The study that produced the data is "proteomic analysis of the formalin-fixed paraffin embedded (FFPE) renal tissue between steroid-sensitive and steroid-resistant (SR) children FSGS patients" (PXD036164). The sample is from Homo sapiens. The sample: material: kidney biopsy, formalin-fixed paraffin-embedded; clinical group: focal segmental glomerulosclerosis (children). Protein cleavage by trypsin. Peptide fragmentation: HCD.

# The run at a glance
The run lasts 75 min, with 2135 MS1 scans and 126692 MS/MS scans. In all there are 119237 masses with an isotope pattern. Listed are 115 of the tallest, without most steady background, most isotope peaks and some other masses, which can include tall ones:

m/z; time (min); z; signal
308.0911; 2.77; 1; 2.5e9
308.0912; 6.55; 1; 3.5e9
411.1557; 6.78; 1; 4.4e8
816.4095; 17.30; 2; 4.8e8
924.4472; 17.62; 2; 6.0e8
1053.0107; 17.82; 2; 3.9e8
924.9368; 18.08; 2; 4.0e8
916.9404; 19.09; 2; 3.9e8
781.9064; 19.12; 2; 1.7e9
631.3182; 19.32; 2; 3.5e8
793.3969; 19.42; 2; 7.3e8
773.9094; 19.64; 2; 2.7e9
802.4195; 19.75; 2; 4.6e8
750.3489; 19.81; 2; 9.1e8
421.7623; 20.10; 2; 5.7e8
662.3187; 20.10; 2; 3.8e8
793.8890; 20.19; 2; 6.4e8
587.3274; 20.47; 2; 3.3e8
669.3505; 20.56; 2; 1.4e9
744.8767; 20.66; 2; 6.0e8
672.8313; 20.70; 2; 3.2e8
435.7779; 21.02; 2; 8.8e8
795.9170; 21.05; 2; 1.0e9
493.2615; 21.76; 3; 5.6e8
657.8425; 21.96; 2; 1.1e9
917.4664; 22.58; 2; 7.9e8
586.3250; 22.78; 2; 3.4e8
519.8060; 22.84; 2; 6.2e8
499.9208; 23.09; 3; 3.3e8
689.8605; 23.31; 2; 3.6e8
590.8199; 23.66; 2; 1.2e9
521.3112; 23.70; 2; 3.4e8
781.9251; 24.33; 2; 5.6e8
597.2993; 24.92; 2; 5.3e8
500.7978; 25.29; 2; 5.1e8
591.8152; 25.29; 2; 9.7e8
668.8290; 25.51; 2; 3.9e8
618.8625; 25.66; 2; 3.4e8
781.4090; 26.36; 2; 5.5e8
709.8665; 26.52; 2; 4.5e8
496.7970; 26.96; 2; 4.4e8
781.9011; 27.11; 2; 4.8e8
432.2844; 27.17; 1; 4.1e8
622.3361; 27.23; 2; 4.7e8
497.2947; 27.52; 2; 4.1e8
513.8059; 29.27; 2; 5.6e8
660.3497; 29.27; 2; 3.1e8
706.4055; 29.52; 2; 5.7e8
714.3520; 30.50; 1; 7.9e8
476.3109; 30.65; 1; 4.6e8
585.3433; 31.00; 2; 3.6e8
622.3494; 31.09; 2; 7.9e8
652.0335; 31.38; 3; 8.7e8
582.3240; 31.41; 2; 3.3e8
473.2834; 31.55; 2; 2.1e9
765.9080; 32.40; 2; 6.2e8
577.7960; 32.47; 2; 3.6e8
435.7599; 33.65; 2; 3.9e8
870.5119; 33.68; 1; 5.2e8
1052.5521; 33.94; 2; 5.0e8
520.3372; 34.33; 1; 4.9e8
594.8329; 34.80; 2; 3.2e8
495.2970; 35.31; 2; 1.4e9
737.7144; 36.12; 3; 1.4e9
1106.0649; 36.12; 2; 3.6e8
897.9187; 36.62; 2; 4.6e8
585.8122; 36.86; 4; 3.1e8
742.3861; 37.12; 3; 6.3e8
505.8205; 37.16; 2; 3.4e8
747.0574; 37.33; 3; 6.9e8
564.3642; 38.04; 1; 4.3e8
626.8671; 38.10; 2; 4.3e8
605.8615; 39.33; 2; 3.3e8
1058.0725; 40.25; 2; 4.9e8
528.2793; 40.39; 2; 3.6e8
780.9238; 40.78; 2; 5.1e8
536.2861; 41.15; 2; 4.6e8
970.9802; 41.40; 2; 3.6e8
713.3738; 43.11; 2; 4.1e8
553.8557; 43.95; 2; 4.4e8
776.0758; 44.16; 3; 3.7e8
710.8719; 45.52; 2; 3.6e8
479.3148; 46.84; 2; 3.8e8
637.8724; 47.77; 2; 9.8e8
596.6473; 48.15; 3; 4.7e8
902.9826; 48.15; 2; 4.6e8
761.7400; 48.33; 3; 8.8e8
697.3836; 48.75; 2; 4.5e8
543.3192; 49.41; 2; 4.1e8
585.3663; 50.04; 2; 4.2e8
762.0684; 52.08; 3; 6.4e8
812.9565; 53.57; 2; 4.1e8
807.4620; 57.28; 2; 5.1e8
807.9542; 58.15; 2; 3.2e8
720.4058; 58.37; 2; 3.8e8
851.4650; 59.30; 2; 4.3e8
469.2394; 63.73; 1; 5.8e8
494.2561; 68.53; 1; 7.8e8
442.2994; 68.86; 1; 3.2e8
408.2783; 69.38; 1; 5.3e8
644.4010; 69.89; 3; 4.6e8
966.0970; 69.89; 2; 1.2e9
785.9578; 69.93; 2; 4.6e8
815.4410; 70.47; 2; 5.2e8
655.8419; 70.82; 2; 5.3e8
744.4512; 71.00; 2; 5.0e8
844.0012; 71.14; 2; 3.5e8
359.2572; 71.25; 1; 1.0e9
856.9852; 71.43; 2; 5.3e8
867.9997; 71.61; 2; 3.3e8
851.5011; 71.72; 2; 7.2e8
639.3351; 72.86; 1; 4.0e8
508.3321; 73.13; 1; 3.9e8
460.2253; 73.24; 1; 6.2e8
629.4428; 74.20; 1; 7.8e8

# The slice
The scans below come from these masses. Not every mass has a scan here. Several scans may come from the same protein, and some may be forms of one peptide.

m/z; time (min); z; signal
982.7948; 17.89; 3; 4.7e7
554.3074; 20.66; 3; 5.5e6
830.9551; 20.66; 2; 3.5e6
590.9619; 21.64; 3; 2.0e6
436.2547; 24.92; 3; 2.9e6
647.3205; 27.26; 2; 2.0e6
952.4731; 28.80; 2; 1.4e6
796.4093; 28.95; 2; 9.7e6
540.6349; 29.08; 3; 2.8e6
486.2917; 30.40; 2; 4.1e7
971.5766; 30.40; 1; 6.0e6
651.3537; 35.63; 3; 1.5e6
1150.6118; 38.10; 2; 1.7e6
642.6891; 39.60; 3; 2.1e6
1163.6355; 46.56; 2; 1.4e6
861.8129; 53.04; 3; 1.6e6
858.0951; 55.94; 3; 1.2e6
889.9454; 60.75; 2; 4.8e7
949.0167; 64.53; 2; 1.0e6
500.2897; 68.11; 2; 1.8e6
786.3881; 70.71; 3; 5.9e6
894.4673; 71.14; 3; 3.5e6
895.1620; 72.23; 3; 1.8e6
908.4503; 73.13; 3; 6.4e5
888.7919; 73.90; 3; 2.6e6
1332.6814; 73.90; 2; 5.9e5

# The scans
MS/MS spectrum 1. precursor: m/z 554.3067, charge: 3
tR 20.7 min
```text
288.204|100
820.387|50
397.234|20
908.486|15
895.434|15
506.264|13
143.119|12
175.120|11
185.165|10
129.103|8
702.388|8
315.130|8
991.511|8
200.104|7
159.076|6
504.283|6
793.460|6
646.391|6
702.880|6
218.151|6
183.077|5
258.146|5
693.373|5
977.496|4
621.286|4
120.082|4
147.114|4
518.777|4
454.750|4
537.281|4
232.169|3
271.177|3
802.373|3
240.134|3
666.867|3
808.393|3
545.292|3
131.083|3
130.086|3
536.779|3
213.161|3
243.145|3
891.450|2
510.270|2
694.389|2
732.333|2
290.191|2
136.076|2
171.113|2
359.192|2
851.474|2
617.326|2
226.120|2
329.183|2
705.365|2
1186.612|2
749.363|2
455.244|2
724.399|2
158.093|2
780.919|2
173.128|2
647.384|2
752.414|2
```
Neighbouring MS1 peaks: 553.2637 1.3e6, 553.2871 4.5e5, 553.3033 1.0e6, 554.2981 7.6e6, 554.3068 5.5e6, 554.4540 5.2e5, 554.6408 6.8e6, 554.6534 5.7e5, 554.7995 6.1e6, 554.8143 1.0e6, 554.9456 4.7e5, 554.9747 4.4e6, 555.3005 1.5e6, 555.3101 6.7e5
Putative IDs:
- TGVAVNKPAEFTVD(+14.02)AK, 0.25
- TGVAVNK(+14.02)PAEFTVDAK, 0.05
Protein: Filamin-A (FLNA, P21333), if the peptide is right
Annotated peaks for the leading candidate: 147.11: y1 +K | 218.15: y2 +A | 694.39: y6 | 991.51: y9 +PAE | 617.33: y11(2+) +NK | 666.87: y12(2+) +V | 702.39: y13(2+) +A | 159.08: b2 +TG | 258.15: b3 +V | 329.18: b4 +A | 129.10: y1-H2O | 130.09: y1-NH3 | 693.37: y13-H2O(2+) | 240.13: b3-H2O | 131.08: a2 | 120.08: imm F

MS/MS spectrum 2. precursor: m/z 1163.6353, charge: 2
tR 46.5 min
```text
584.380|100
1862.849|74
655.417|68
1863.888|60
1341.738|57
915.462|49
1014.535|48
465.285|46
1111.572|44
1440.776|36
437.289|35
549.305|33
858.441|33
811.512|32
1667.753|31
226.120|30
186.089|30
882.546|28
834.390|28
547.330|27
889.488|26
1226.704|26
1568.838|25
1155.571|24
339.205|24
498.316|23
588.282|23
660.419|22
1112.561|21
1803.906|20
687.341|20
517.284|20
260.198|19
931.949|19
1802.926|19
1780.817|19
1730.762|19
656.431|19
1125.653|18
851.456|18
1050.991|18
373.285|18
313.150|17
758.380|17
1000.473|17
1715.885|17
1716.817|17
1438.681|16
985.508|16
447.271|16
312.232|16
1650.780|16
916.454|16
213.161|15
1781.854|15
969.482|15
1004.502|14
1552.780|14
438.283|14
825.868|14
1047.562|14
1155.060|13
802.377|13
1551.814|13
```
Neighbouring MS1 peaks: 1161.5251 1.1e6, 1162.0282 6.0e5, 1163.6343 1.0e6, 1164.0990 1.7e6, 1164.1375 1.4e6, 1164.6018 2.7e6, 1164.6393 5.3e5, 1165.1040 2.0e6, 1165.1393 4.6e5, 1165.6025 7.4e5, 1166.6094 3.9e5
Putative IDs:
- ANLPQSFQVDTSK(+27.99)AGVAPLQVK, 0.40
Protein: Filamin-A (FLNA, P21333), if the peptide is right
Annotated peaks: 584.38: y5 | 655.42: y6 +A | 811.51: y8 +GV | 882.55: y9 +A | 1125.65: y11 +SK(+27.99) | 1226.70: y12 +T | 1341.74: y13 +D | 1568.84: y15 +QV | 1014.54: y19(2+) | 186.09: b2 +AN | 758.38: b7 | 985.51: b9 +QV | 1551.81: y15-NH3 | 313.15: internal PQS | 687.34: internal PQSFQV

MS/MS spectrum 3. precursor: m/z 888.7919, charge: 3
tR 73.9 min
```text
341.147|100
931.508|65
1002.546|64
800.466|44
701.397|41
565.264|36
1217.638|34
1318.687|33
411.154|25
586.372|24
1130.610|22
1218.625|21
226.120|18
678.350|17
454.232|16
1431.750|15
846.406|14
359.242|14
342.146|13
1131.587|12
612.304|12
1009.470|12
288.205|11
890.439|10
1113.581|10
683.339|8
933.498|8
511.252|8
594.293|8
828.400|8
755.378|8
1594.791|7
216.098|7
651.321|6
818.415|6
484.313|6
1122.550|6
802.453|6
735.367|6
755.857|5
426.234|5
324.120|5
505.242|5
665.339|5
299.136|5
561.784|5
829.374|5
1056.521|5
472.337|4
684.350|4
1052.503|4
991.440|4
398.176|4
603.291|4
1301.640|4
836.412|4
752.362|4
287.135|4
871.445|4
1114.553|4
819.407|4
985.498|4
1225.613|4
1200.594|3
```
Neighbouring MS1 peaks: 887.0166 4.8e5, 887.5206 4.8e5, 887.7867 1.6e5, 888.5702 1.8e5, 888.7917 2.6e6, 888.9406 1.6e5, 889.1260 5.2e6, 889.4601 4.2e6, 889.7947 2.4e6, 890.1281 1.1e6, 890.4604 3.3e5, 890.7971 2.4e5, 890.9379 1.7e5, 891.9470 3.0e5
Putative IDs:
- (-17.03)-QLPQDLGTAYYLTSQAMVDNLALR, 0.99
Protein: Enoyl-CoA hydratase domain-containing protein 3, mitochondrial (ECHDC3, Q96DC8)
Annotated peaks: 288.21: y2 +LR | 359.24: y3 +A | 586.37: y5 +NL | 701.40: y6 +D | 800.47: y7 +V | 931.51: y8 +M | 1002.55: y9 +A | 1130.61: y10 +Q | 1217.64: y11 +S | 1318.69: y12 +T | 565.26: b5 | 678.35: b6 +L | 735.37: b7 +G | 836.41: b8 +T | 1113.58: y10-NH3 | 985.50: y18-NH3(2+) | 818.42: b8-H2O | 1052.50: b10-H2O | 216.10: internal SQ | 226.12: internal PQ | 287.14: internal SQA | 341.15: internal PQD | 398.18: internal AYY | 454.23: internal LPQD | 511.25: internal PQDLG | 612.30: internal PQDLGT

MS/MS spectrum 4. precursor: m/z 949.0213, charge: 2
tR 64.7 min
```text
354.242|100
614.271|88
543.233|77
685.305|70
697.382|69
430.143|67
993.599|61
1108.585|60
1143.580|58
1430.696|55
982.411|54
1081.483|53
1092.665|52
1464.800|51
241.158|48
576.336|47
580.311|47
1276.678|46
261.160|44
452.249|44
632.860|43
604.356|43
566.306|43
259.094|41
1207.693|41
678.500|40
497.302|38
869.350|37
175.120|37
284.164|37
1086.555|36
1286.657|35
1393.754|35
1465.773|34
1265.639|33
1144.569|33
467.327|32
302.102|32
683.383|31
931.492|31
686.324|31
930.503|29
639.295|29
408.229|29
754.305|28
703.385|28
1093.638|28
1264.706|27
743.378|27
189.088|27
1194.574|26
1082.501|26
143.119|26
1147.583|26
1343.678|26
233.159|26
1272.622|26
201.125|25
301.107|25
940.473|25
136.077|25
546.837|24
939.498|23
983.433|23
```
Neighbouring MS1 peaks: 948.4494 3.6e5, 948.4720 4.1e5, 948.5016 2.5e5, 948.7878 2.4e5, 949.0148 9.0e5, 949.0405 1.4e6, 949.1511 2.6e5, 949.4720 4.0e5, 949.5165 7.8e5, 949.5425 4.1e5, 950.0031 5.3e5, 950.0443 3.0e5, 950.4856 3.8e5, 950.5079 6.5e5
Putative IDs:
- (+27.99)-VIIISAEGPVFSSGHDLK, 0.30
Protein: Enoyl-CoA hydratase domain-containing protein 3, mitochondrial (ECHDC3, Q96DC8), if the peptide is right
Annotated peaks: 743.38: y7 | 1086.56: y10 +PVF | 1143.58: y11 +G | 1272.62: y12 +E | 1343.68: y13 +A | 1430.70: y14 +S | 241.16: b2 +(+27.99)-VI | 354.24: b3 +I | 467.33: b4 +I

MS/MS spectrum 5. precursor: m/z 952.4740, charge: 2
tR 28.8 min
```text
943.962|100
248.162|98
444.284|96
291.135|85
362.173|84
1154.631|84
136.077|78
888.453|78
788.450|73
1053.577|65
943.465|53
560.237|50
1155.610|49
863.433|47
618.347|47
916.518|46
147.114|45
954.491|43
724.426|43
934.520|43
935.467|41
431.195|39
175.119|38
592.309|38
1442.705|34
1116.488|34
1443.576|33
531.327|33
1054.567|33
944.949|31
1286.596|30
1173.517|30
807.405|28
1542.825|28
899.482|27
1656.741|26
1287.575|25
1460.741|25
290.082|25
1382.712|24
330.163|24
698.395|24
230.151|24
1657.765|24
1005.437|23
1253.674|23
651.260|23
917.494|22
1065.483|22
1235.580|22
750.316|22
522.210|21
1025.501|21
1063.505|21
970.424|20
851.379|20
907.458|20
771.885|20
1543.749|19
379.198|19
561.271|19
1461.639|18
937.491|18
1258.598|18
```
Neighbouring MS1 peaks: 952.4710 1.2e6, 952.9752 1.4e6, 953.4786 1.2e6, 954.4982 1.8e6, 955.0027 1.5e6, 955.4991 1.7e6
Putative IDs:
- (+27.99)-VYAC(+57.02)EVTHQGLSSPVTK, 0.80
Protein: Immunoglobulin kappa light chain (P0DOX7) (or a close relative), if the peptide is right
Annotated peaks: 147.11: y1 +K | 248.16: y2 +T | 444.28: y4 +PV | 618.35: y6 +SS | 788.45: y8 +GL | 916.52: y9 +Q | 1053.58: y10 +H | 1154.63: y11 +T | 1253.67: y12 +V | 1382.71: y13 +E | 771.89: y14(2+) +C(+57.02) | 807.41: y15(2+) +A | 291.14: b2 +(+27.99)-VY | 362.17: b3 +A | 522.21: b4 +C(+57.02) | 750.32: b6 +EV | 1116.49: b9 +THQ | 1173.52: b10 +G | 1286.60: b11 +L | 230.15: y2-H2O | 899.48: y9-NH3 | 970.42: b8-H2O | 1258.60: a11 | 943.47: precursor-H2O(2+) | 943.96: precursor-NH3(2+) | 290.08: internal C(+57.02)E | 136.08: imm Y

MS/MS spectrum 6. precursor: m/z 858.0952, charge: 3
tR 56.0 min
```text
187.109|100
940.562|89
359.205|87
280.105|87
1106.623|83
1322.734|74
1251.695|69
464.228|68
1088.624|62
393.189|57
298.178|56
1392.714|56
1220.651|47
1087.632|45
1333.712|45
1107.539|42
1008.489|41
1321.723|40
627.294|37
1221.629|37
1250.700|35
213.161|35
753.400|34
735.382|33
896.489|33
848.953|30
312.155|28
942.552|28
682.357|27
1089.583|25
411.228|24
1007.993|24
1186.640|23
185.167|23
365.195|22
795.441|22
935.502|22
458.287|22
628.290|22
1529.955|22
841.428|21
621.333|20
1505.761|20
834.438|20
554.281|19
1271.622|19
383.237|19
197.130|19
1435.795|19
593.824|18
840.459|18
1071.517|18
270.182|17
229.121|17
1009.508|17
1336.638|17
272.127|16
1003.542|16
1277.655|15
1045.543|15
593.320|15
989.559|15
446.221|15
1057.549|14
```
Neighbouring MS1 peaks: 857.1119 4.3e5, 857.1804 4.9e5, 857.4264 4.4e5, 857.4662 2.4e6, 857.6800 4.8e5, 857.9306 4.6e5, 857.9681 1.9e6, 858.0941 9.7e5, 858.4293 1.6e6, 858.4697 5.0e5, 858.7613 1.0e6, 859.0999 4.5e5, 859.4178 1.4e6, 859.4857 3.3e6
Putative IDs:
- (+27.99)-GLVEPVDVVDNADGTQTVNYVPSR, 0.35
Protein: Filamin-A (FLNA, P21333), if the peptide is right
Annotated peaks: 359.21: y3 +PSR | 621.33: y5 +YV | 735.38: y6 +N | 935.50: y8 +TV | 1221.63: y11 +GTQ | 1336.64: y12 +D | 298.18: b3 +(+27.99)-GLV | 1045.54: y9-H2O | 270.18: a3

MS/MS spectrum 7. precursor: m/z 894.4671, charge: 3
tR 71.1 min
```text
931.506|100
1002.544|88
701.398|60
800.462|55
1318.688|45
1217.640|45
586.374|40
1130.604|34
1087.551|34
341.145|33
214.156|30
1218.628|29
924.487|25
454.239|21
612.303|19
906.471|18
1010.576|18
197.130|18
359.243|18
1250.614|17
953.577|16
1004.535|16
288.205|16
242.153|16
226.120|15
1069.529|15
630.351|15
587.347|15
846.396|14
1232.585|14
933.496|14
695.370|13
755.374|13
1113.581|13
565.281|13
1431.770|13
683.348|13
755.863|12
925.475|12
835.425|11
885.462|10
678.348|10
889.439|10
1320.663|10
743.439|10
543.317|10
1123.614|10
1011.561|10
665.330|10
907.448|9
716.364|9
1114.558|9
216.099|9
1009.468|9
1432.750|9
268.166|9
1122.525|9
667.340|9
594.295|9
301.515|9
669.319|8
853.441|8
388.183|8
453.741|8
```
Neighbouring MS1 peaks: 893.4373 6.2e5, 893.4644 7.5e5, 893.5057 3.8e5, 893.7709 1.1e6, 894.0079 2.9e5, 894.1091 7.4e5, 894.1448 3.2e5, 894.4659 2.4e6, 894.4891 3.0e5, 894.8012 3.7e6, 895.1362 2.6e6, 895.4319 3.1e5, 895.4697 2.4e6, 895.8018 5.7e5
Against scan 3, this peptide measures about 17.03 Da heavier. Recurring here: scan 3's y5, y6, y7, y8, y9, y10, y11 and y12. Moved by the same mass: that scan's b6 to 695.37, b8 to 853.44.
Putative IDs:
- QLPQDLGTAYYLTSQAMVDNLALR, 0.99
Protein: Enoyl-CoA hydratase domain-containing protein 3, mitochondrial (ECHDC3, Q96DC8)
Annotated peaks: 288.21: y2 +LR | 359.24: y3 +A | 586.37: y5 +NL | 701.40: y6 +D | 800.46: y7 +V | 931.51: y8 +M | 1002.54: y9 +A | 1130.60: y10 +Q | 1217.64: y11 +S | 1318.69: y12 +T | 1431.77: y13 +L | 242.15: b2 +QL | 695.37: b6 | 853.44: b8 +GT | 924.49: b9 +A | 1087.55: b10 +Y | 1250.61: b11 +Y | 1113.58: y10-NH3 | 678.35: b6-NH3 | 906.47: b9-H2O | 907.45: b9-NH3 | 1069.53: b10-H2O | 214.16: a2 | 216.10: internal SQ | 226.12: internal PQ | 388.18: internal TSQA | 612.30: internal PQDLGT

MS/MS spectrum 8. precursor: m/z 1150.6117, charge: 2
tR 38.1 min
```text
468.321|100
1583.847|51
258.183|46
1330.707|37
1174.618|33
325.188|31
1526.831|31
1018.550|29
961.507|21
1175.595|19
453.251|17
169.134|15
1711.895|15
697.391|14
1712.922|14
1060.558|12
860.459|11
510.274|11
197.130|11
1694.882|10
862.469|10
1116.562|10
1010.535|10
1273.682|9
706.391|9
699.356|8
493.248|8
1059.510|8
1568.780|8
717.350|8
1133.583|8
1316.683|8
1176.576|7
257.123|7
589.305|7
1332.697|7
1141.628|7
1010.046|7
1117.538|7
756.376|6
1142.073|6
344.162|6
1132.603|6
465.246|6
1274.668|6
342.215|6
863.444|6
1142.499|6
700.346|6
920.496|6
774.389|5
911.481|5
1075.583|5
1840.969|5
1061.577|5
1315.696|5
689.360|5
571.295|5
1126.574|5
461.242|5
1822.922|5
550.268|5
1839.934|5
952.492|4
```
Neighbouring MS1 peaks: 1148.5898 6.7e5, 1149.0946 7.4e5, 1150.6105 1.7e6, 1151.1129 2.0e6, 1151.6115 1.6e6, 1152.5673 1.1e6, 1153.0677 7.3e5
Putative IDs: unknown

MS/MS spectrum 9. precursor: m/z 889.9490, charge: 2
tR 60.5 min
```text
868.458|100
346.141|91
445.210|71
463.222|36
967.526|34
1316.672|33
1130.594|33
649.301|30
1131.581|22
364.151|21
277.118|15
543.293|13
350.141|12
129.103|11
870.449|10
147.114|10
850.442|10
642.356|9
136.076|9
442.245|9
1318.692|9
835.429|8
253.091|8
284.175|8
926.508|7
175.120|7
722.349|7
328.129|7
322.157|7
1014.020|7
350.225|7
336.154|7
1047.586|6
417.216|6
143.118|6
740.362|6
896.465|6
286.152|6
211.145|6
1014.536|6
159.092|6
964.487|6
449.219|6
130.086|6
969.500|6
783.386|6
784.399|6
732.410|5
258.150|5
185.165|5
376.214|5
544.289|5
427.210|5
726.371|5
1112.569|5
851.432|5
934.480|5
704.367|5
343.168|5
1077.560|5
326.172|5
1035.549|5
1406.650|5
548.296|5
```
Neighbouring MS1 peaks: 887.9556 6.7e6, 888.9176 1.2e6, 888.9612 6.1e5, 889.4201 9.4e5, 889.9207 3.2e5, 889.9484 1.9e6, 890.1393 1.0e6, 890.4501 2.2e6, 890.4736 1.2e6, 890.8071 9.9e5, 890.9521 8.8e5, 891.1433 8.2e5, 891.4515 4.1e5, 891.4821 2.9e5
Putative IDs:
- (+27.99)-TFSVWYVPEVTGTHK, 0.90
Protein: Filamin-A (FLNA, P21333)
Annotated peaks: 147.11: y1 +K | 284.18: y2 +H | 442.25: y4 +GT | 543.29: y5 +T | 642.36: y6 +V | 868.46: y8 +PE | 967.53: y9 +V | 1130.59: y10 +Y | 1316.67: y11 +W | 277.12: b2 +(+27.99)-TF | 364.15: b3 +S | 463.22: b4 +V | 649.30: b5 +W | 129.10: y1-H2O | 130.09: y1-NH3 | 850.44: y8-H2O | 851.43: y8-NH3 | 1112.57: y10-H2O | 346.14: b3-H2O | 445.21: b4-H2O | 336.15: a3 | 326.17: internal VPE | 449.22: internal VWY | 136.08: imm Y | 159.09: imm W

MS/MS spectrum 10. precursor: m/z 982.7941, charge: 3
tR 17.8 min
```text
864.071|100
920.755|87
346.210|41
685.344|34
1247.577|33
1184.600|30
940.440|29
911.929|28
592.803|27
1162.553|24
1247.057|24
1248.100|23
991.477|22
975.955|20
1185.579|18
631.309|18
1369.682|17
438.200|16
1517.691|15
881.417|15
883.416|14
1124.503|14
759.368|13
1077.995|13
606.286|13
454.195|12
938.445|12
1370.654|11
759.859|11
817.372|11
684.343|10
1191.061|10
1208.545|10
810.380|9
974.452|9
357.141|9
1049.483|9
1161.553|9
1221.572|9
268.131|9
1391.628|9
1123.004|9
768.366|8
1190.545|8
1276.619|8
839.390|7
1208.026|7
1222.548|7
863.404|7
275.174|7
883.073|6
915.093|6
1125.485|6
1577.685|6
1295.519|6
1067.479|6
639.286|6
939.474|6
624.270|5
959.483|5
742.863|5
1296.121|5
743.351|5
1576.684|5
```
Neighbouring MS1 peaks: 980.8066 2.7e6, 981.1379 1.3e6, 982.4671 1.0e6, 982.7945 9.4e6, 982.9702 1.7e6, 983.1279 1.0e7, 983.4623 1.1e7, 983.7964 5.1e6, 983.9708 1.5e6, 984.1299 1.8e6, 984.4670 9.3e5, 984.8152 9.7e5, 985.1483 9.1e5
Putative IDs: unknown

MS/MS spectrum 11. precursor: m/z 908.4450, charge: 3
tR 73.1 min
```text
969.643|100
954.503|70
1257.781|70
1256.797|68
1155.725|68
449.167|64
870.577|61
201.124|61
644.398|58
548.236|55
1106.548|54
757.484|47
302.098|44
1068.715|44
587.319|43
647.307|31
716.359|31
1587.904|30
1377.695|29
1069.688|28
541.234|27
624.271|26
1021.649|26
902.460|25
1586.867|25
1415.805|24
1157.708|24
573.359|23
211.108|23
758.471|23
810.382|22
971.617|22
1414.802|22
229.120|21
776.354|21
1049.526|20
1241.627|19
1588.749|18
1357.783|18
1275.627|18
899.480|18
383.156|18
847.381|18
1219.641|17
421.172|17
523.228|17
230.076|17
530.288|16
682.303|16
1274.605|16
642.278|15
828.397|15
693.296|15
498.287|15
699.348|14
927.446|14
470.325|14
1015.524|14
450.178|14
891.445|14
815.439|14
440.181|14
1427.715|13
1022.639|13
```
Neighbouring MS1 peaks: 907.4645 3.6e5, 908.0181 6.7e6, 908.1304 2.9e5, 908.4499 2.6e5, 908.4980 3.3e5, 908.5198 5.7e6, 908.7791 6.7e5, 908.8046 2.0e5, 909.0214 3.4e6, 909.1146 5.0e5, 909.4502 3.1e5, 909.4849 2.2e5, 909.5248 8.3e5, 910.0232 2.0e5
Putative IDs:
- (+27.99)-SADFVVEAIGDDVGTLGFSVEGPSQAK, 0.85
Protein: Filamin-A (FLNA, P21333)
Annotated peaks: 530.29: y5 | 587.32: y6 +G | 716.36: y7 +E | 815.44: y8 +V | 902.46: y9 +S | 1049.53: y10 +F | 1106.55: y11 +G | 1219.64: y12 +L | 1377.70: y14 +GT | 302.10: b3 +(+27.99)-SAD | 449.17: b4 +F | 548.24: b5 +V | 647.31: b6 +V | 776.35: b7 +E | 847.38: b8 +A | 201.12: y2-NH3 | 421.17: a4

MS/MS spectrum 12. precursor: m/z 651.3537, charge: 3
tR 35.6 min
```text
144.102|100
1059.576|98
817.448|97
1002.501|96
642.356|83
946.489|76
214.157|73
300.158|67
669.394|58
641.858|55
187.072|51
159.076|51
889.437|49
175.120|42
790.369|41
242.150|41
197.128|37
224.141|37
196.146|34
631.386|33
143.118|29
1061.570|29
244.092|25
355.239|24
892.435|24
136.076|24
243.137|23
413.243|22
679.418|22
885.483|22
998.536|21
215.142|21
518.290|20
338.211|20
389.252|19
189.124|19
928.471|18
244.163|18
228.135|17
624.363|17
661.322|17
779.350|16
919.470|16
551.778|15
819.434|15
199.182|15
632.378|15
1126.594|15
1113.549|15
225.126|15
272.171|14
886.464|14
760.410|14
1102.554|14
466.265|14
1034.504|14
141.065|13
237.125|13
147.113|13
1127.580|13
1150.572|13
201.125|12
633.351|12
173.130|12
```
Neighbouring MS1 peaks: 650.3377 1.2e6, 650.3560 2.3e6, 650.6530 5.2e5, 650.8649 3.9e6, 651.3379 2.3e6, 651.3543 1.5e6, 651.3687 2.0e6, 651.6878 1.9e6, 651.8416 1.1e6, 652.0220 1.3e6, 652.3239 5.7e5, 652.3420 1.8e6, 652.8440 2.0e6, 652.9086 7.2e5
Putative IDs:
- DAGEGLLAVQITDPEGK(+14.02)PK, 0.60
- DAGEGLLAVQITDPE(+14.02)GKPK, 0.30
Protein: Filamin-A (FLNA, P21333)
Annotated peaks for the leading candidate: 147.11: y1 +K | 244.16: y2 +P | 669.39: y6 | 885.48: y8 +TD | 998.54: y9 +I | 1126.59: y10 +Q | 187.07: b2 +DA | 244.09: b3 +G | 159.08: a2

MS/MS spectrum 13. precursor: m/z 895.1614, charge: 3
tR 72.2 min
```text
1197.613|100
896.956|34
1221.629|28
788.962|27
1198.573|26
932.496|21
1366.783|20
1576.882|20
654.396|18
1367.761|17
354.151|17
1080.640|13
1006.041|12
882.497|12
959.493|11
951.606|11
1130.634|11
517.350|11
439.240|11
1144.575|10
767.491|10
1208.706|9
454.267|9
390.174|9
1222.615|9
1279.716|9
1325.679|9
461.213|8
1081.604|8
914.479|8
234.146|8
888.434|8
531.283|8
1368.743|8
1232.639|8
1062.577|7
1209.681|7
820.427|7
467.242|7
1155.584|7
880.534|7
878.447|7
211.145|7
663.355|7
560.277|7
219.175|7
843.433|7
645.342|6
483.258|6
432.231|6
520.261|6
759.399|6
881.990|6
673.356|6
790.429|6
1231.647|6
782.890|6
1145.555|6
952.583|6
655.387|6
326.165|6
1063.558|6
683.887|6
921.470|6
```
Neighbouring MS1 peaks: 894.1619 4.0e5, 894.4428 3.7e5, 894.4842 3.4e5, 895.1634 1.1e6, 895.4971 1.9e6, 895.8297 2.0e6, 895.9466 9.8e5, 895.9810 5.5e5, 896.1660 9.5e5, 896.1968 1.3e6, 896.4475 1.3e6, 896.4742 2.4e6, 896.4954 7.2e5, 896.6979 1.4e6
Putative IDs:
- VALEM(+15.99)LFTGEPISAQEALLHGLLSK, 0.99
Protein: Enoyl-CoA hydratase domain-containing protein 3, mitochondrial (ECHDC3, Q96DC8)
Annotated peaks: 234.15: y2 +SK | 654.40: y6 | 767.49: y7 +L | 951.61: y9 +AL | 1080.64: y10 +E | 1208.71: y11 +Q | 1279.72: y12 +A | 1366.78: y13 +S | 683.89: y13(2+) | 1576.88: y15 +PI | 788.96: y15(2+) | 881.99: y17(2+) +GE | 932.50: y18(2+) +T | 1006.04: y19(2+) +F | 1062.58: y20(2+) +L | 560.28: b5 | 673.36: b6 +L | 820.43: b7 +F | 921.47: b8 +T | 882.50: y17(2+) iso1

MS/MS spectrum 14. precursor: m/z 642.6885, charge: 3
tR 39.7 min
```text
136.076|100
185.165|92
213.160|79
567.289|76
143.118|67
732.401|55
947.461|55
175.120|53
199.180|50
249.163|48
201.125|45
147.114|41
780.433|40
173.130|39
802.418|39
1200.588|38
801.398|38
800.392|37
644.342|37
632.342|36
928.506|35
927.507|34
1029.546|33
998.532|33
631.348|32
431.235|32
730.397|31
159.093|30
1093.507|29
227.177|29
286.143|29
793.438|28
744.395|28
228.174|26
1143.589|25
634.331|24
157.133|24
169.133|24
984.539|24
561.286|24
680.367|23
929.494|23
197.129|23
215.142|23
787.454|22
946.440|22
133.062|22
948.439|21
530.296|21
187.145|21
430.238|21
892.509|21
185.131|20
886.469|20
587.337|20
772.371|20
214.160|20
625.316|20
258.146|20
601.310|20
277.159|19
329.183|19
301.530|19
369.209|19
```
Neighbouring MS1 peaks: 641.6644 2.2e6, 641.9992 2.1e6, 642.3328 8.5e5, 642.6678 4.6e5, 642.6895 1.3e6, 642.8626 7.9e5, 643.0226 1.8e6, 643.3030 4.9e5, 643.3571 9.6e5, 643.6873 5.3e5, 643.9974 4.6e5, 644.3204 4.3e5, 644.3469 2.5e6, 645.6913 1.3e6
Putative IDs:
- VIIISAEGPVFSSGH(+57.02)DLK, 0.35
Protein: Enoyl-CoA hydratase domain-containing protein 3, mitochondrial (ECHDC3, Q96DC8), if the peptide is right
Annotated peaks: 147.11: y1 +K | 800.39: y7 | 947.46: y8 +F | 1143.59: y10 +PV | 213.16: b2 +VI | 185.17: a2 | 801.40: y7 iso1

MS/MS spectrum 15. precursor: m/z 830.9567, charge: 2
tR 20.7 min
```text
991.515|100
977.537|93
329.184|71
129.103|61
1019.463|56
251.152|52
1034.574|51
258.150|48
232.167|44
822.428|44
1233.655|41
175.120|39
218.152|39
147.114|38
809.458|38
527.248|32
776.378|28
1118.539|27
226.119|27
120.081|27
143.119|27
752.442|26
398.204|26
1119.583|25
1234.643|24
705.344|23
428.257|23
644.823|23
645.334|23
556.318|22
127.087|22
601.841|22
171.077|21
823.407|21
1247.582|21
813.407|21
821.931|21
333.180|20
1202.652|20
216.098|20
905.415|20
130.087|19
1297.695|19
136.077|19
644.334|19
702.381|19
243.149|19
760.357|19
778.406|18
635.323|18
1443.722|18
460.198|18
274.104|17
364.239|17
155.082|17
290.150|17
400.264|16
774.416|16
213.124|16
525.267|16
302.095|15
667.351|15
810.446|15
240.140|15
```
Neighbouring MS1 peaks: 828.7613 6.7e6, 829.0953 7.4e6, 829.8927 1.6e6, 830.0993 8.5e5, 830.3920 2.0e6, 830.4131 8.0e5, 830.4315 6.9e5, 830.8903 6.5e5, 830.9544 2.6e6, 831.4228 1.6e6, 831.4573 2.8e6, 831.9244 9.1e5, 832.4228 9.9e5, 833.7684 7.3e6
Putative IDs:
- TGVAVNKPAE(+14.02)FTVDAK, 0.75
Protein: Filamin-A (FLNA, P21333), if the peptide is right
Annotated peaks: 147.11: y1 +K | 218.15: y2 +A | 333.18: y3 +D | 823.41: y7 | 991.52: y9 +PA | 1233.66: y11 +NK | 702.38: y13(2+) +AV | 258.15: b3 +TGV | 329.18: b4 +A | 428.26: b5 +V | 129.10: y1-H2O | 130.09: y1-NH3 | 240.14: b3-H2O | 525.27: b6-NH3 | 821.93: precursor-H2O(2+) | 822.43: precursor-NH3(2+) | 120.08: imm F

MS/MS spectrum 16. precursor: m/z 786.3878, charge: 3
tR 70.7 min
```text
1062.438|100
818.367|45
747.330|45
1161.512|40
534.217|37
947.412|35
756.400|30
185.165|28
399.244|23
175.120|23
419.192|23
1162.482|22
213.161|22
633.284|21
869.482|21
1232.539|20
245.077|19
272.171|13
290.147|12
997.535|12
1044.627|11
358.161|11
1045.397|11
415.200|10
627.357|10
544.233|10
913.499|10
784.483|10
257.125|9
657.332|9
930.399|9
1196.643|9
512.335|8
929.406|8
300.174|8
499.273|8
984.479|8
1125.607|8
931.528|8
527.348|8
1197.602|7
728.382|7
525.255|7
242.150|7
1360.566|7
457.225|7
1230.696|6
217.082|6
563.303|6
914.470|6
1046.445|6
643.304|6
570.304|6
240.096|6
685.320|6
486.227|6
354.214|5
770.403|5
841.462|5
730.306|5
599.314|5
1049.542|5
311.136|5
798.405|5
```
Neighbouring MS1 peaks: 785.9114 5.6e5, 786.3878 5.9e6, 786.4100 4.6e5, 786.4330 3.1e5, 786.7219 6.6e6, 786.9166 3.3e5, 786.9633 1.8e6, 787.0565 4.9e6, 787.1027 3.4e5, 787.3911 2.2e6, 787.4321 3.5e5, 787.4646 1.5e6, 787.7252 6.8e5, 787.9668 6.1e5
Putative IDs: not identified

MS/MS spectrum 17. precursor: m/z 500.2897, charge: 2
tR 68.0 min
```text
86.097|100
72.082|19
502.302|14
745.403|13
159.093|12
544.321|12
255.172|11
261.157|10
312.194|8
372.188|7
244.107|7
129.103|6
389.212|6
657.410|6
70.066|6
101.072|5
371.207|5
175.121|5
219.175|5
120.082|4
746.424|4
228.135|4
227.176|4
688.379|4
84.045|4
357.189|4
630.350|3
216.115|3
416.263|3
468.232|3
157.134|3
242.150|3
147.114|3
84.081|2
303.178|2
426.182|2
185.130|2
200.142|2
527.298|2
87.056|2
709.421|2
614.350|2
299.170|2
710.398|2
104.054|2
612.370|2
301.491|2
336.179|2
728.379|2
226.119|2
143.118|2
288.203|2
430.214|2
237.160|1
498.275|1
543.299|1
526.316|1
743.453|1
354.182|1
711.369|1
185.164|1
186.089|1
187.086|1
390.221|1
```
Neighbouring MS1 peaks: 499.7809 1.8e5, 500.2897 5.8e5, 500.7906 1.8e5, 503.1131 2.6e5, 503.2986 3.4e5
Putative IDs:
- (+27.99)-LLGWIQNK, 0.85
Protein: Filamin-A (FLNA, P21333) (or a close relative)
Annotated peaks: 147.11: y1 +K | 261.16: y2 +N | 389.21: y3 +Q | 502.30: y4 +I | 688.38: y5 +W | 745.40: y6 +G | 255.17: b2 +(+27.99)-LL | 312.19: b3 +G | 498.28: b4 +W | 129.10: y1-H2O | 371.21: y3-H2O | 372.19: y3-NH3 | 336.18: y5-NH3(2+) | 728.38: y6-NH3 | 237.16: b2-H2O | 227.18: a2 | 216.12: internal GW-CO | 242.15: internal IQ | 244.11: internal GW | 84.05: imm Q-NH3 | 84.08: imm K-NH3 | 86.10: imm L/I | 87.06: imm N | 101.07: imm Q | 159.09: imm W

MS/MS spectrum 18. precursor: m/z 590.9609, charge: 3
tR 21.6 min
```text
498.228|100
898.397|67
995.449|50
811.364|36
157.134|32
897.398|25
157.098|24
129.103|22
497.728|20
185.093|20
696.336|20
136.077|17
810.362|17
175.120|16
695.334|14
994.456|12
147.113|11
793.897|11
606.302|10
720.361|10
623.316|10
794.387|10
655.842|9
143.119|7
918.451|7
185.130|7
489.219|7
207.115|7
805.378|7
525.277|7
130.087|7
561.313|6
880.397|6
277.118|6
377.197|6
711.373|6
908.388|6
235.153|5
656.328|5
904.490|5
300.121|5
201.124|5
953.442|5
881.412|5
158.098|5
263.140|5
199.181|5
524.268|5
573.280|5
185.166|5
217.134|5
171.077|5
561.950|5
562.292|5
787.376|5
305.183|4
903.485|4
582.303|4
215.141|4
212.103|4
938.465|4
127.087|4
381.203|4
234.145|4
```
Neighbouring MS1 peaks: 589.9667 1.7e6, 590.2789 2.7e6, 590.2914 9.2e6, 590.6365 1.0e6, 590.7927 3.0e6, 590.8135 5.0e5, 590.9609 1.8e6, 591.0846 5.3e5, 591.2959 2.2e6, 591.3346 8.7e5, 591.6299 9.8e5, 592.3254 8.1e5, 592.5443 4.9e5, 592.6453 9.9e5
Putative IDs:
- SPFEVYVDK(+14.02)SQGDASK, 0.25
- SPFEVYVD(+14.02)KSQGDASK, 0.05
- SPFEVYVDKSQGD(+14.02)ASK, 0.05
Protein: Filamin-A (FLNA, P21333), if the peptide is right
Annotated peaks for the leading candidate: 147.11: y1 +K | 234.15: y2 +S | 305.18: y3 +A | 606.30: y11(2+) | 655.84: y12(2+) +V | 720.36: y13(2+) +E | 793.90: y14(2+) +F | 561.95: y15(3+) +P | 185.09: b2 +SP | 129.10: y1-H2O | 130.09: y1-NH3 | 157.10: a2 | 136.08: imm Y

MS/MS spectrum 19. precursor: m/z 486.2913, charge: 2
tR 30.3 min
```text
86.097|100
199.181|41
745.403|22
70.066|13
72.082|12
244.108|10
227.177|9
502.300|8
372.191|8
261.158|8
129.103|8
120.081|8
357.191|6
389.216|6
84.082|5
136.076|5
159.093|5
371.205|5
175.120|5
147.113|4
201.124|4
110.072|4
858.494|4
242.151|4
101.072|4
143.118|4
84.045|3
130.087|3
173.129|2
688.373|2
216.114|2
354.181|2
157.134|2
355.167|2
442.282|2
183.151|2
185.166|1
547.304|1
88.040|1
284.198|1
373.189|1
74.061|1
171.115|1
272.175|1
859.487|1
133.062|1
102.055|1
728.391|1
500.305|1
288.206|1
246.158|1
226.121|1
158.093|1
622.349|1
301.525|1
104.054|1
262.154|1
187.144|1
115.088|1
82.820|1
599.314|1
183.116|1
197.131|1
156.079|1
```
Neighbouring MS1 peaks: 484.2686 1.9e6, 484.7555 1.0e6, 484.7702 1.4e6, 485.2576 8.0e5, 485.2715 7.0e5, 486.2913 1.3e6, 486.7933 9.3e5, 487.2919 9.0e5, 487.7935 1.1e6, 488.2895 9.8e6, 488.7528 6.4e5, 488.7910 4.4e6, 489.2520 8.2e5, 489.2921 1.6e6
Relative to scan 17, the neutral mass is about 28.00 Da lighter. The peaks in common include that scan's y1, y2, y3, y4 and y6. Moved by the same mass: scan 17's b2 to 227.18, b3 to 284.20.
Putative IDs:
- LLGWIQNK, 0.99
Protein: Filamin-A (FLNA, P21333) (or a close relative)
Annotated peaks: 147.11: y1 +K | 261.16: y2 +N | 389.22: y3 +Q | 502.30: y4 +I | 745.40: y6 +GW | 858.49: y7 +L | 227.18: b2 +LL | 284.20: b3 +G | 129.10: y1-H2O | 130.09: y1-NH3 | 371.21: y3-H2O | 372.19: y3-NH3 | 199.18: a2 | 143.12: internal LG-CO | 171.12: internal LG | 216.11: internal GW-CO | 242.15: internal IQ | 244.11: internal GW | 357.19: internal LGW | 84.05: imm Q-NH3 | 84.08: imm K-NH3 | 86.10: imm L/I | 101.07: imm Q | 159.09: imm W

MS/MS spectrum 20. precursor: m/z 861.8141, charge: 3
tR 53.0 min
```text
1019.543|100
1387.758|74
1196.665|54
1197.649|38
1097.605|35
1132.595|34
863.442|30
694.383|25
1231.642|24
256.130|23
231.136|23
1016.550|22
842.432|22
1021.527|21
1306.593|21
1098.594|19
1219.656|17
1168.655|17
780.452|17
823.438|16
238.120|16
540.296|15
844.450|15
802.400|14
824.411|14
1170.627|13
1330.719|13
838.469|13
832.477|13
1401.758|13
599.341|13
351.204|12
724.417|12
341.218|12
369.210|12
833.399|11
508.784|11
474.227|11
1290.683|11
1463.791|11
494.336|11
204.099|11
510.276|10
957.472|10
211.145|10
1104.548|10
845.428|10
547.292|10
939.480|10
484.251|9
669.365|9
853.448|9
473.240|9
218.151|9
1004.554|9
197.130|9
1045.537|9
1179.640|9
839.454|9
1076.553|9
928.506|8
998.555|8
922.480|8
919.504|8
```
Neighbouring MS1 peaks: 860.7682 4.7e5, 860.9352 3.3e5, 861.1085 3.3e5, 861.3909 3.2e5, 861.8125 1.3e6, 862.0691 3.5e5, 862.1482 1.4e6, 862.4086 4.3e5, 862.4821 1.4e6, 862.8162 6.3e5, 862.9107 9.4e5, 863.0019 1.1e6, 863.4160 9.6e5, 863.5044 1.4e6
Putative IDs:
- VK(+14.02)ASGPGLNTTGVPASLPVEFTIDAK, 0.30
Protein: Filamin-A (FLNA, P21333), if the peptide is right
Annotated peaks: 218.15: y2 +AK | 694.38: y6 | 922.48: y8 +VE | 1019.54: y9 +P | 510.28: y9(2+) | 1219.66: y11 +SL | 1290.68: y12 +A | 1387.76: y13 +P | 838.47: b9 | 1097.61: b12 +TTG | 1196.67: b13 +V | 540.30: b12-H2O(2+) | 1179.64: b13-NH3 | 238.12: internal PAS-H2O | 256.13: internal PAS | 473.24: internal PVEF

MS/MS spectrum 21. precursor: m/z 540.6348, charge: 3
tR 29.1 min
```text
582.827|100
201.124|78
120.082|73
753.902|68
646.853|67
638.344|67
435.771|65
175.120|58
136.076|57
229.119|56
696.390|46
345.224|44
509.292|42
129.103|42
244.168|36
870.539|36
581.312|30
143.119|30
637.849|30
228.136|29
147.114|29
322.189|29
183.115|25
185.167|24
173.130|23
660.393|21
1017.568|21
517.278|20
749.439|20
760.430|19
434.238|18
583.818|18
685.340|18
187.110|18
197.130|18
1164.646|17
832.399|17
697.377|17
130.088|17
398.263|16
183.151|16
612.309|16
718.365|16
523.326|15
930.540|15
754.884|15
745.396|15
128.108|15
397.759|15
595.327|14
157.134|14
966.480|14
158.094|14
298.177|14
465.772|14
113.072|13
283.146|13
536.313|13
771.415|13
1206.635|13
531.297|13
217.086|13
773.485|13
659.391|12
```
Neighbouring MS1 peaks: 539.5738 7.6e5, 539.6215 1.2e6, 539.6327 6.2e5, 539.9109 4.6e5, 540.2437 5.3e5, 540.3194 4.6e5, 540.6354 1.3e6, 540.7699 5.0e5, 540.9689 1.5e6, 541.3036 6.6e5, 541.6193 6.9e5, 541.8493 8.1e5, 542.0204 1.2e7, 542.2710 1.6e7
Putative IDs: unknown

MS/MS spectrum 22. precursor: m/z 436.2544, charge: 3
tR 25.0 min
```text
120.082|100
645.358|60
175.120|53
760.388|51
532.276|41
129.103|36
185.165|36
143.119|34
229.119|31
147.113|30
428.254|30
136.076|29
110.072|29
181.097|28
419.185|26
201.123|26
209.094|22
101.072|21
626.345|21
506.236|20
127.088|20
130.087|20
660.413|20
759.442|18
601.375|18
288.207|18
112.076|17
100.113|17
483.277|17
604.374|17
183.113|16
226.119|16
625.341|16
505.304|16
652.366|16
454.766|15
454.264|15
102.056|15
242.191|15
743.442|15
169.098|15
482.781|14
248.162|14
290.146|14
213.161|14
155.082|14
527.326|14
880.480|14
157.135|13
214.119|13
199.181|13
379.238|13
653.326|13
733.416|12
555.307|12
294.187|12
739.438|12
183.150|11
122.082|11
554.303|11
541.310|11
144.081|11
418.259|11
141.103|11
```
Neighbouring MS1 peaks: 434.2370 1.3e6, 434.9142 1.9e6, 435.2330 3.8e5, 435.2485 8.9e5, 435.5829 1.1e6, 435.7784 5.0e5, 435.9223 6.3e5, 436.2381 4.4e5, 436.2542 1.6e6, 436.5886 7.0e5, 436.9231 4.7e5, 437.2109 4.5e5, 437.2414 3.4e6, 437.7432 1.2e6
Putative IDs:
- GK(+14.02)LDVQFSGLTK, 0.75
- GKLD(+14.02)VQFSGLTK, 0.10
Protein: Filamin-A (FLNA, P21333)
Annotated peaks for the leading candidate: 147.11: y1 +K | 248.16: y2 +T | 418.26: y4 +GL | 505.30: y5 +S | 652.37: y6 +F | 554.30: y10(2+) | 428.25: b4 | 527.33: b5 +V | 129.10: y1-H2O | 130.09: y1-NH3 | 201.12: y4-NH3(2+) | 183.11: b2-NH3 | 101.07: imm Q | 120.08: imm F

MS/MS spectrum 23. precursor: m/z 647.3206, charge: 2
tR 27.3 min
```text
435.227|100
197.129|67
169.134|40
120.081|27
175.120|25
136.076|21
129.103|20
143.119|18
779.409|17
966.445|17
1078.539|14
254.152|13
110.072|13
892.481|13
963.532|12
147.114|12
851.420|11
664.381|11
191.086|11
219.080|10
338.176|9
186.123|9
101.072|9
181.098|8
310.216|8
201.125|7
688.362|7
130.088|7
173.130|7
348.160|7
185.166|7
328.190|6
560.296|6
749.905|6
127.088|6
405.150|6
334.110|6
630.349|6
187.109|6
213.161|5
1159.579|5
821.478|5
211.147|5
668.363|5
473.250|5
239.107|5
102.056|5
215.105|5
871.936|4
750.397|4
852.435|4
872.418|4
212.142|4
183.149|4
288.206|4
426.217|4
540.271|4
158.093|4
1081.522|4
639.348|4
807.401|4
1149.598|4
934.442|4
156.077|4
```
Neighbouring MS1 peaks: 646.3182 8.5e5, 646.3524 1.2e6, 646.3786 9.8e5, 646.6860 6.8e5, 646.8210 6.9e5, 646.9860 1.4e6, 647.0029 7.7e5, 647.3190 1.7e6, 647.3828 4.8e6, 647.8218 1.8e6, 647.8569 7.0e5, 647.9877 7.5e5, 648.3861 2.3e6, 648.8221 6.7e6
Putative IDs:
- (+27.99)-SVIDYQTHFR, 0.80
Protein: Transmembrane emp24 domain-containing protein 7 (TMED7, Q9Y3B3) (or a close relative), if the peptide is right
Annotated peaks: 175.12: y1 +R | 560.30: y4 +THF | 688.36: y5 +Q | 851.42: y6 +Y | 426.22: y6(2+) | 966.45: y7 +D | 540.27: y8(2+) +I | 215.11: b2 +(+27.99)-SV | 328.19: b3 +I | 158.09: y1-NH3 | 187.11: a2 | 101.07: imm Q | 110.07: imm H | 120.08: imm F | 136.08: imm Y

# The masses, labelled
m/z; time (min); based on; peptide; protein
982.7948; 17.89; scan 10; unknown; -
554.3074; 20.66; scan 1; TGVAVNKPAEFTVD(+14.02)AK (only a guess); FLNA, if the peptide is right
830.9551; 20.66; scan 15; TGVAVNKPAE(+14.02)FTVDAK (uncertain); FLNA, if the peptide is right
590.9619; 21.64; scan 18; SPFEVYVDK(+14.02)SQGDASK (only a guess); FLNA, if the peptide is right
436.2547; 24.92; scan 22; GK(+14.02)LDVQFSGLTK (site uncertain); FLNA
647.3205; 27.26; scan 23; (+27.99)-SVIDYQTHFR (uncertain); TMED7 (or a close relative), if the peptide is right
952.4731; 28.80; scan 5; (+27.99)-VYAC(+57.02)EVTHQGLSSPVTK (uncertain); Immunoglobulin kappa light chain (P0DOX7) (or a close relative), if the peptide is right
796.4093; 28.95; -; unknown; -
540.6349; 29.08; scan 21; unknown; -
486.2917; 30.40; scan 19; LLGWIQNK; FLNA (or a close relative)
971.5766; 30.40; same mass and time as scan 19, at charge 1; LLGWIQNK; FLNA (or a close relative)
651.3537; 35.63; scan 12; DAGEGLLAVQITDPEGK(+14.02)PK (site uncertain); FLNA
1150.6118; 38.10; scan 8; unknown; -
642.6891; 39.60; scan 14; VIIISAEGPVFSSGH(+57.02)DLK (only a guess); ECHDC3, if the peptide is right
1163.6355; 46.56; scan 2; ANLPQSFQVDTSK(+27.99)AGVAPLQVK (only a guess); FLNA, if the peptide is right
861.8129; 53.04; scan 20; VK(+14.02)ASGPGLNTTGVPASLPVEFTIDAK (only a guess); FLNA, if the peptide is right
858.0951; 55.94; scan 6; (+27.99)-GLVEPVDVVDNADGTQTVNYVPSR (only a guess); FLNA, if the peptide is right
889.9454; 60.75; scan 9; (+27.99)-TFSVWYVPEVTGTHK; FLNA
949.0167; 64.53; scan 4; (+27.99)-VIIISAEGPVFSSGHDLK (only a guess); ECHDC3, if the peptide is right
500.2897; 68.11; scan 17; (+27.99)-LLGWIQNK; FLNA (or a close relative)
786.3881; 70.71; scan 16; unknown; -
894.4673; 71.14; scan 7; QLPQDLGTAYYLTSQAMVDNLALR; ECHDC3
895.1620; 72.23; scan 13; VALEM(+15.99)LFTGEPISAQEALLHGLLSK; ECHDC3
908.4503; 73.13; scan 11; (+27.99)-SADFVVEAIGDDVGTLGFSVEGPSQAK; FLNA
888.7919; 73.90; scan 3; (-17.03)-QLPQDLGTAYYLTSQAMVDNLALR; ECHDC3
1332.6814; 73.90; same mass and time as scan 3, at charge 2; (-17.03)-QLPQDLGTAYYLTSQAMVDNLALR; ECHDC3

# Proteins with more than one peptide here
- Scans 3, 7 and 13: 2 peptides of Enoyl-CoA hydratase domain-containing protein 3, mitochondrial (ECHDC3, Q96DC8). These scans cover residues 198-222 and 258-281 of its 303 residues. Scans 4 and 14 may belong here too.
- Scans 9, 11, 12, 17, 19 and 22: 5 peptides of Filamin-A (FLNA, P21333). These scans cover residues 172-179, 341-355, 594-620, 905-916 and 1574-1592 of its 2647 residues. 1 of the peptides could also come from a close relative. Scans 1, 2, 6, 15, 18 and 20 may belong here too.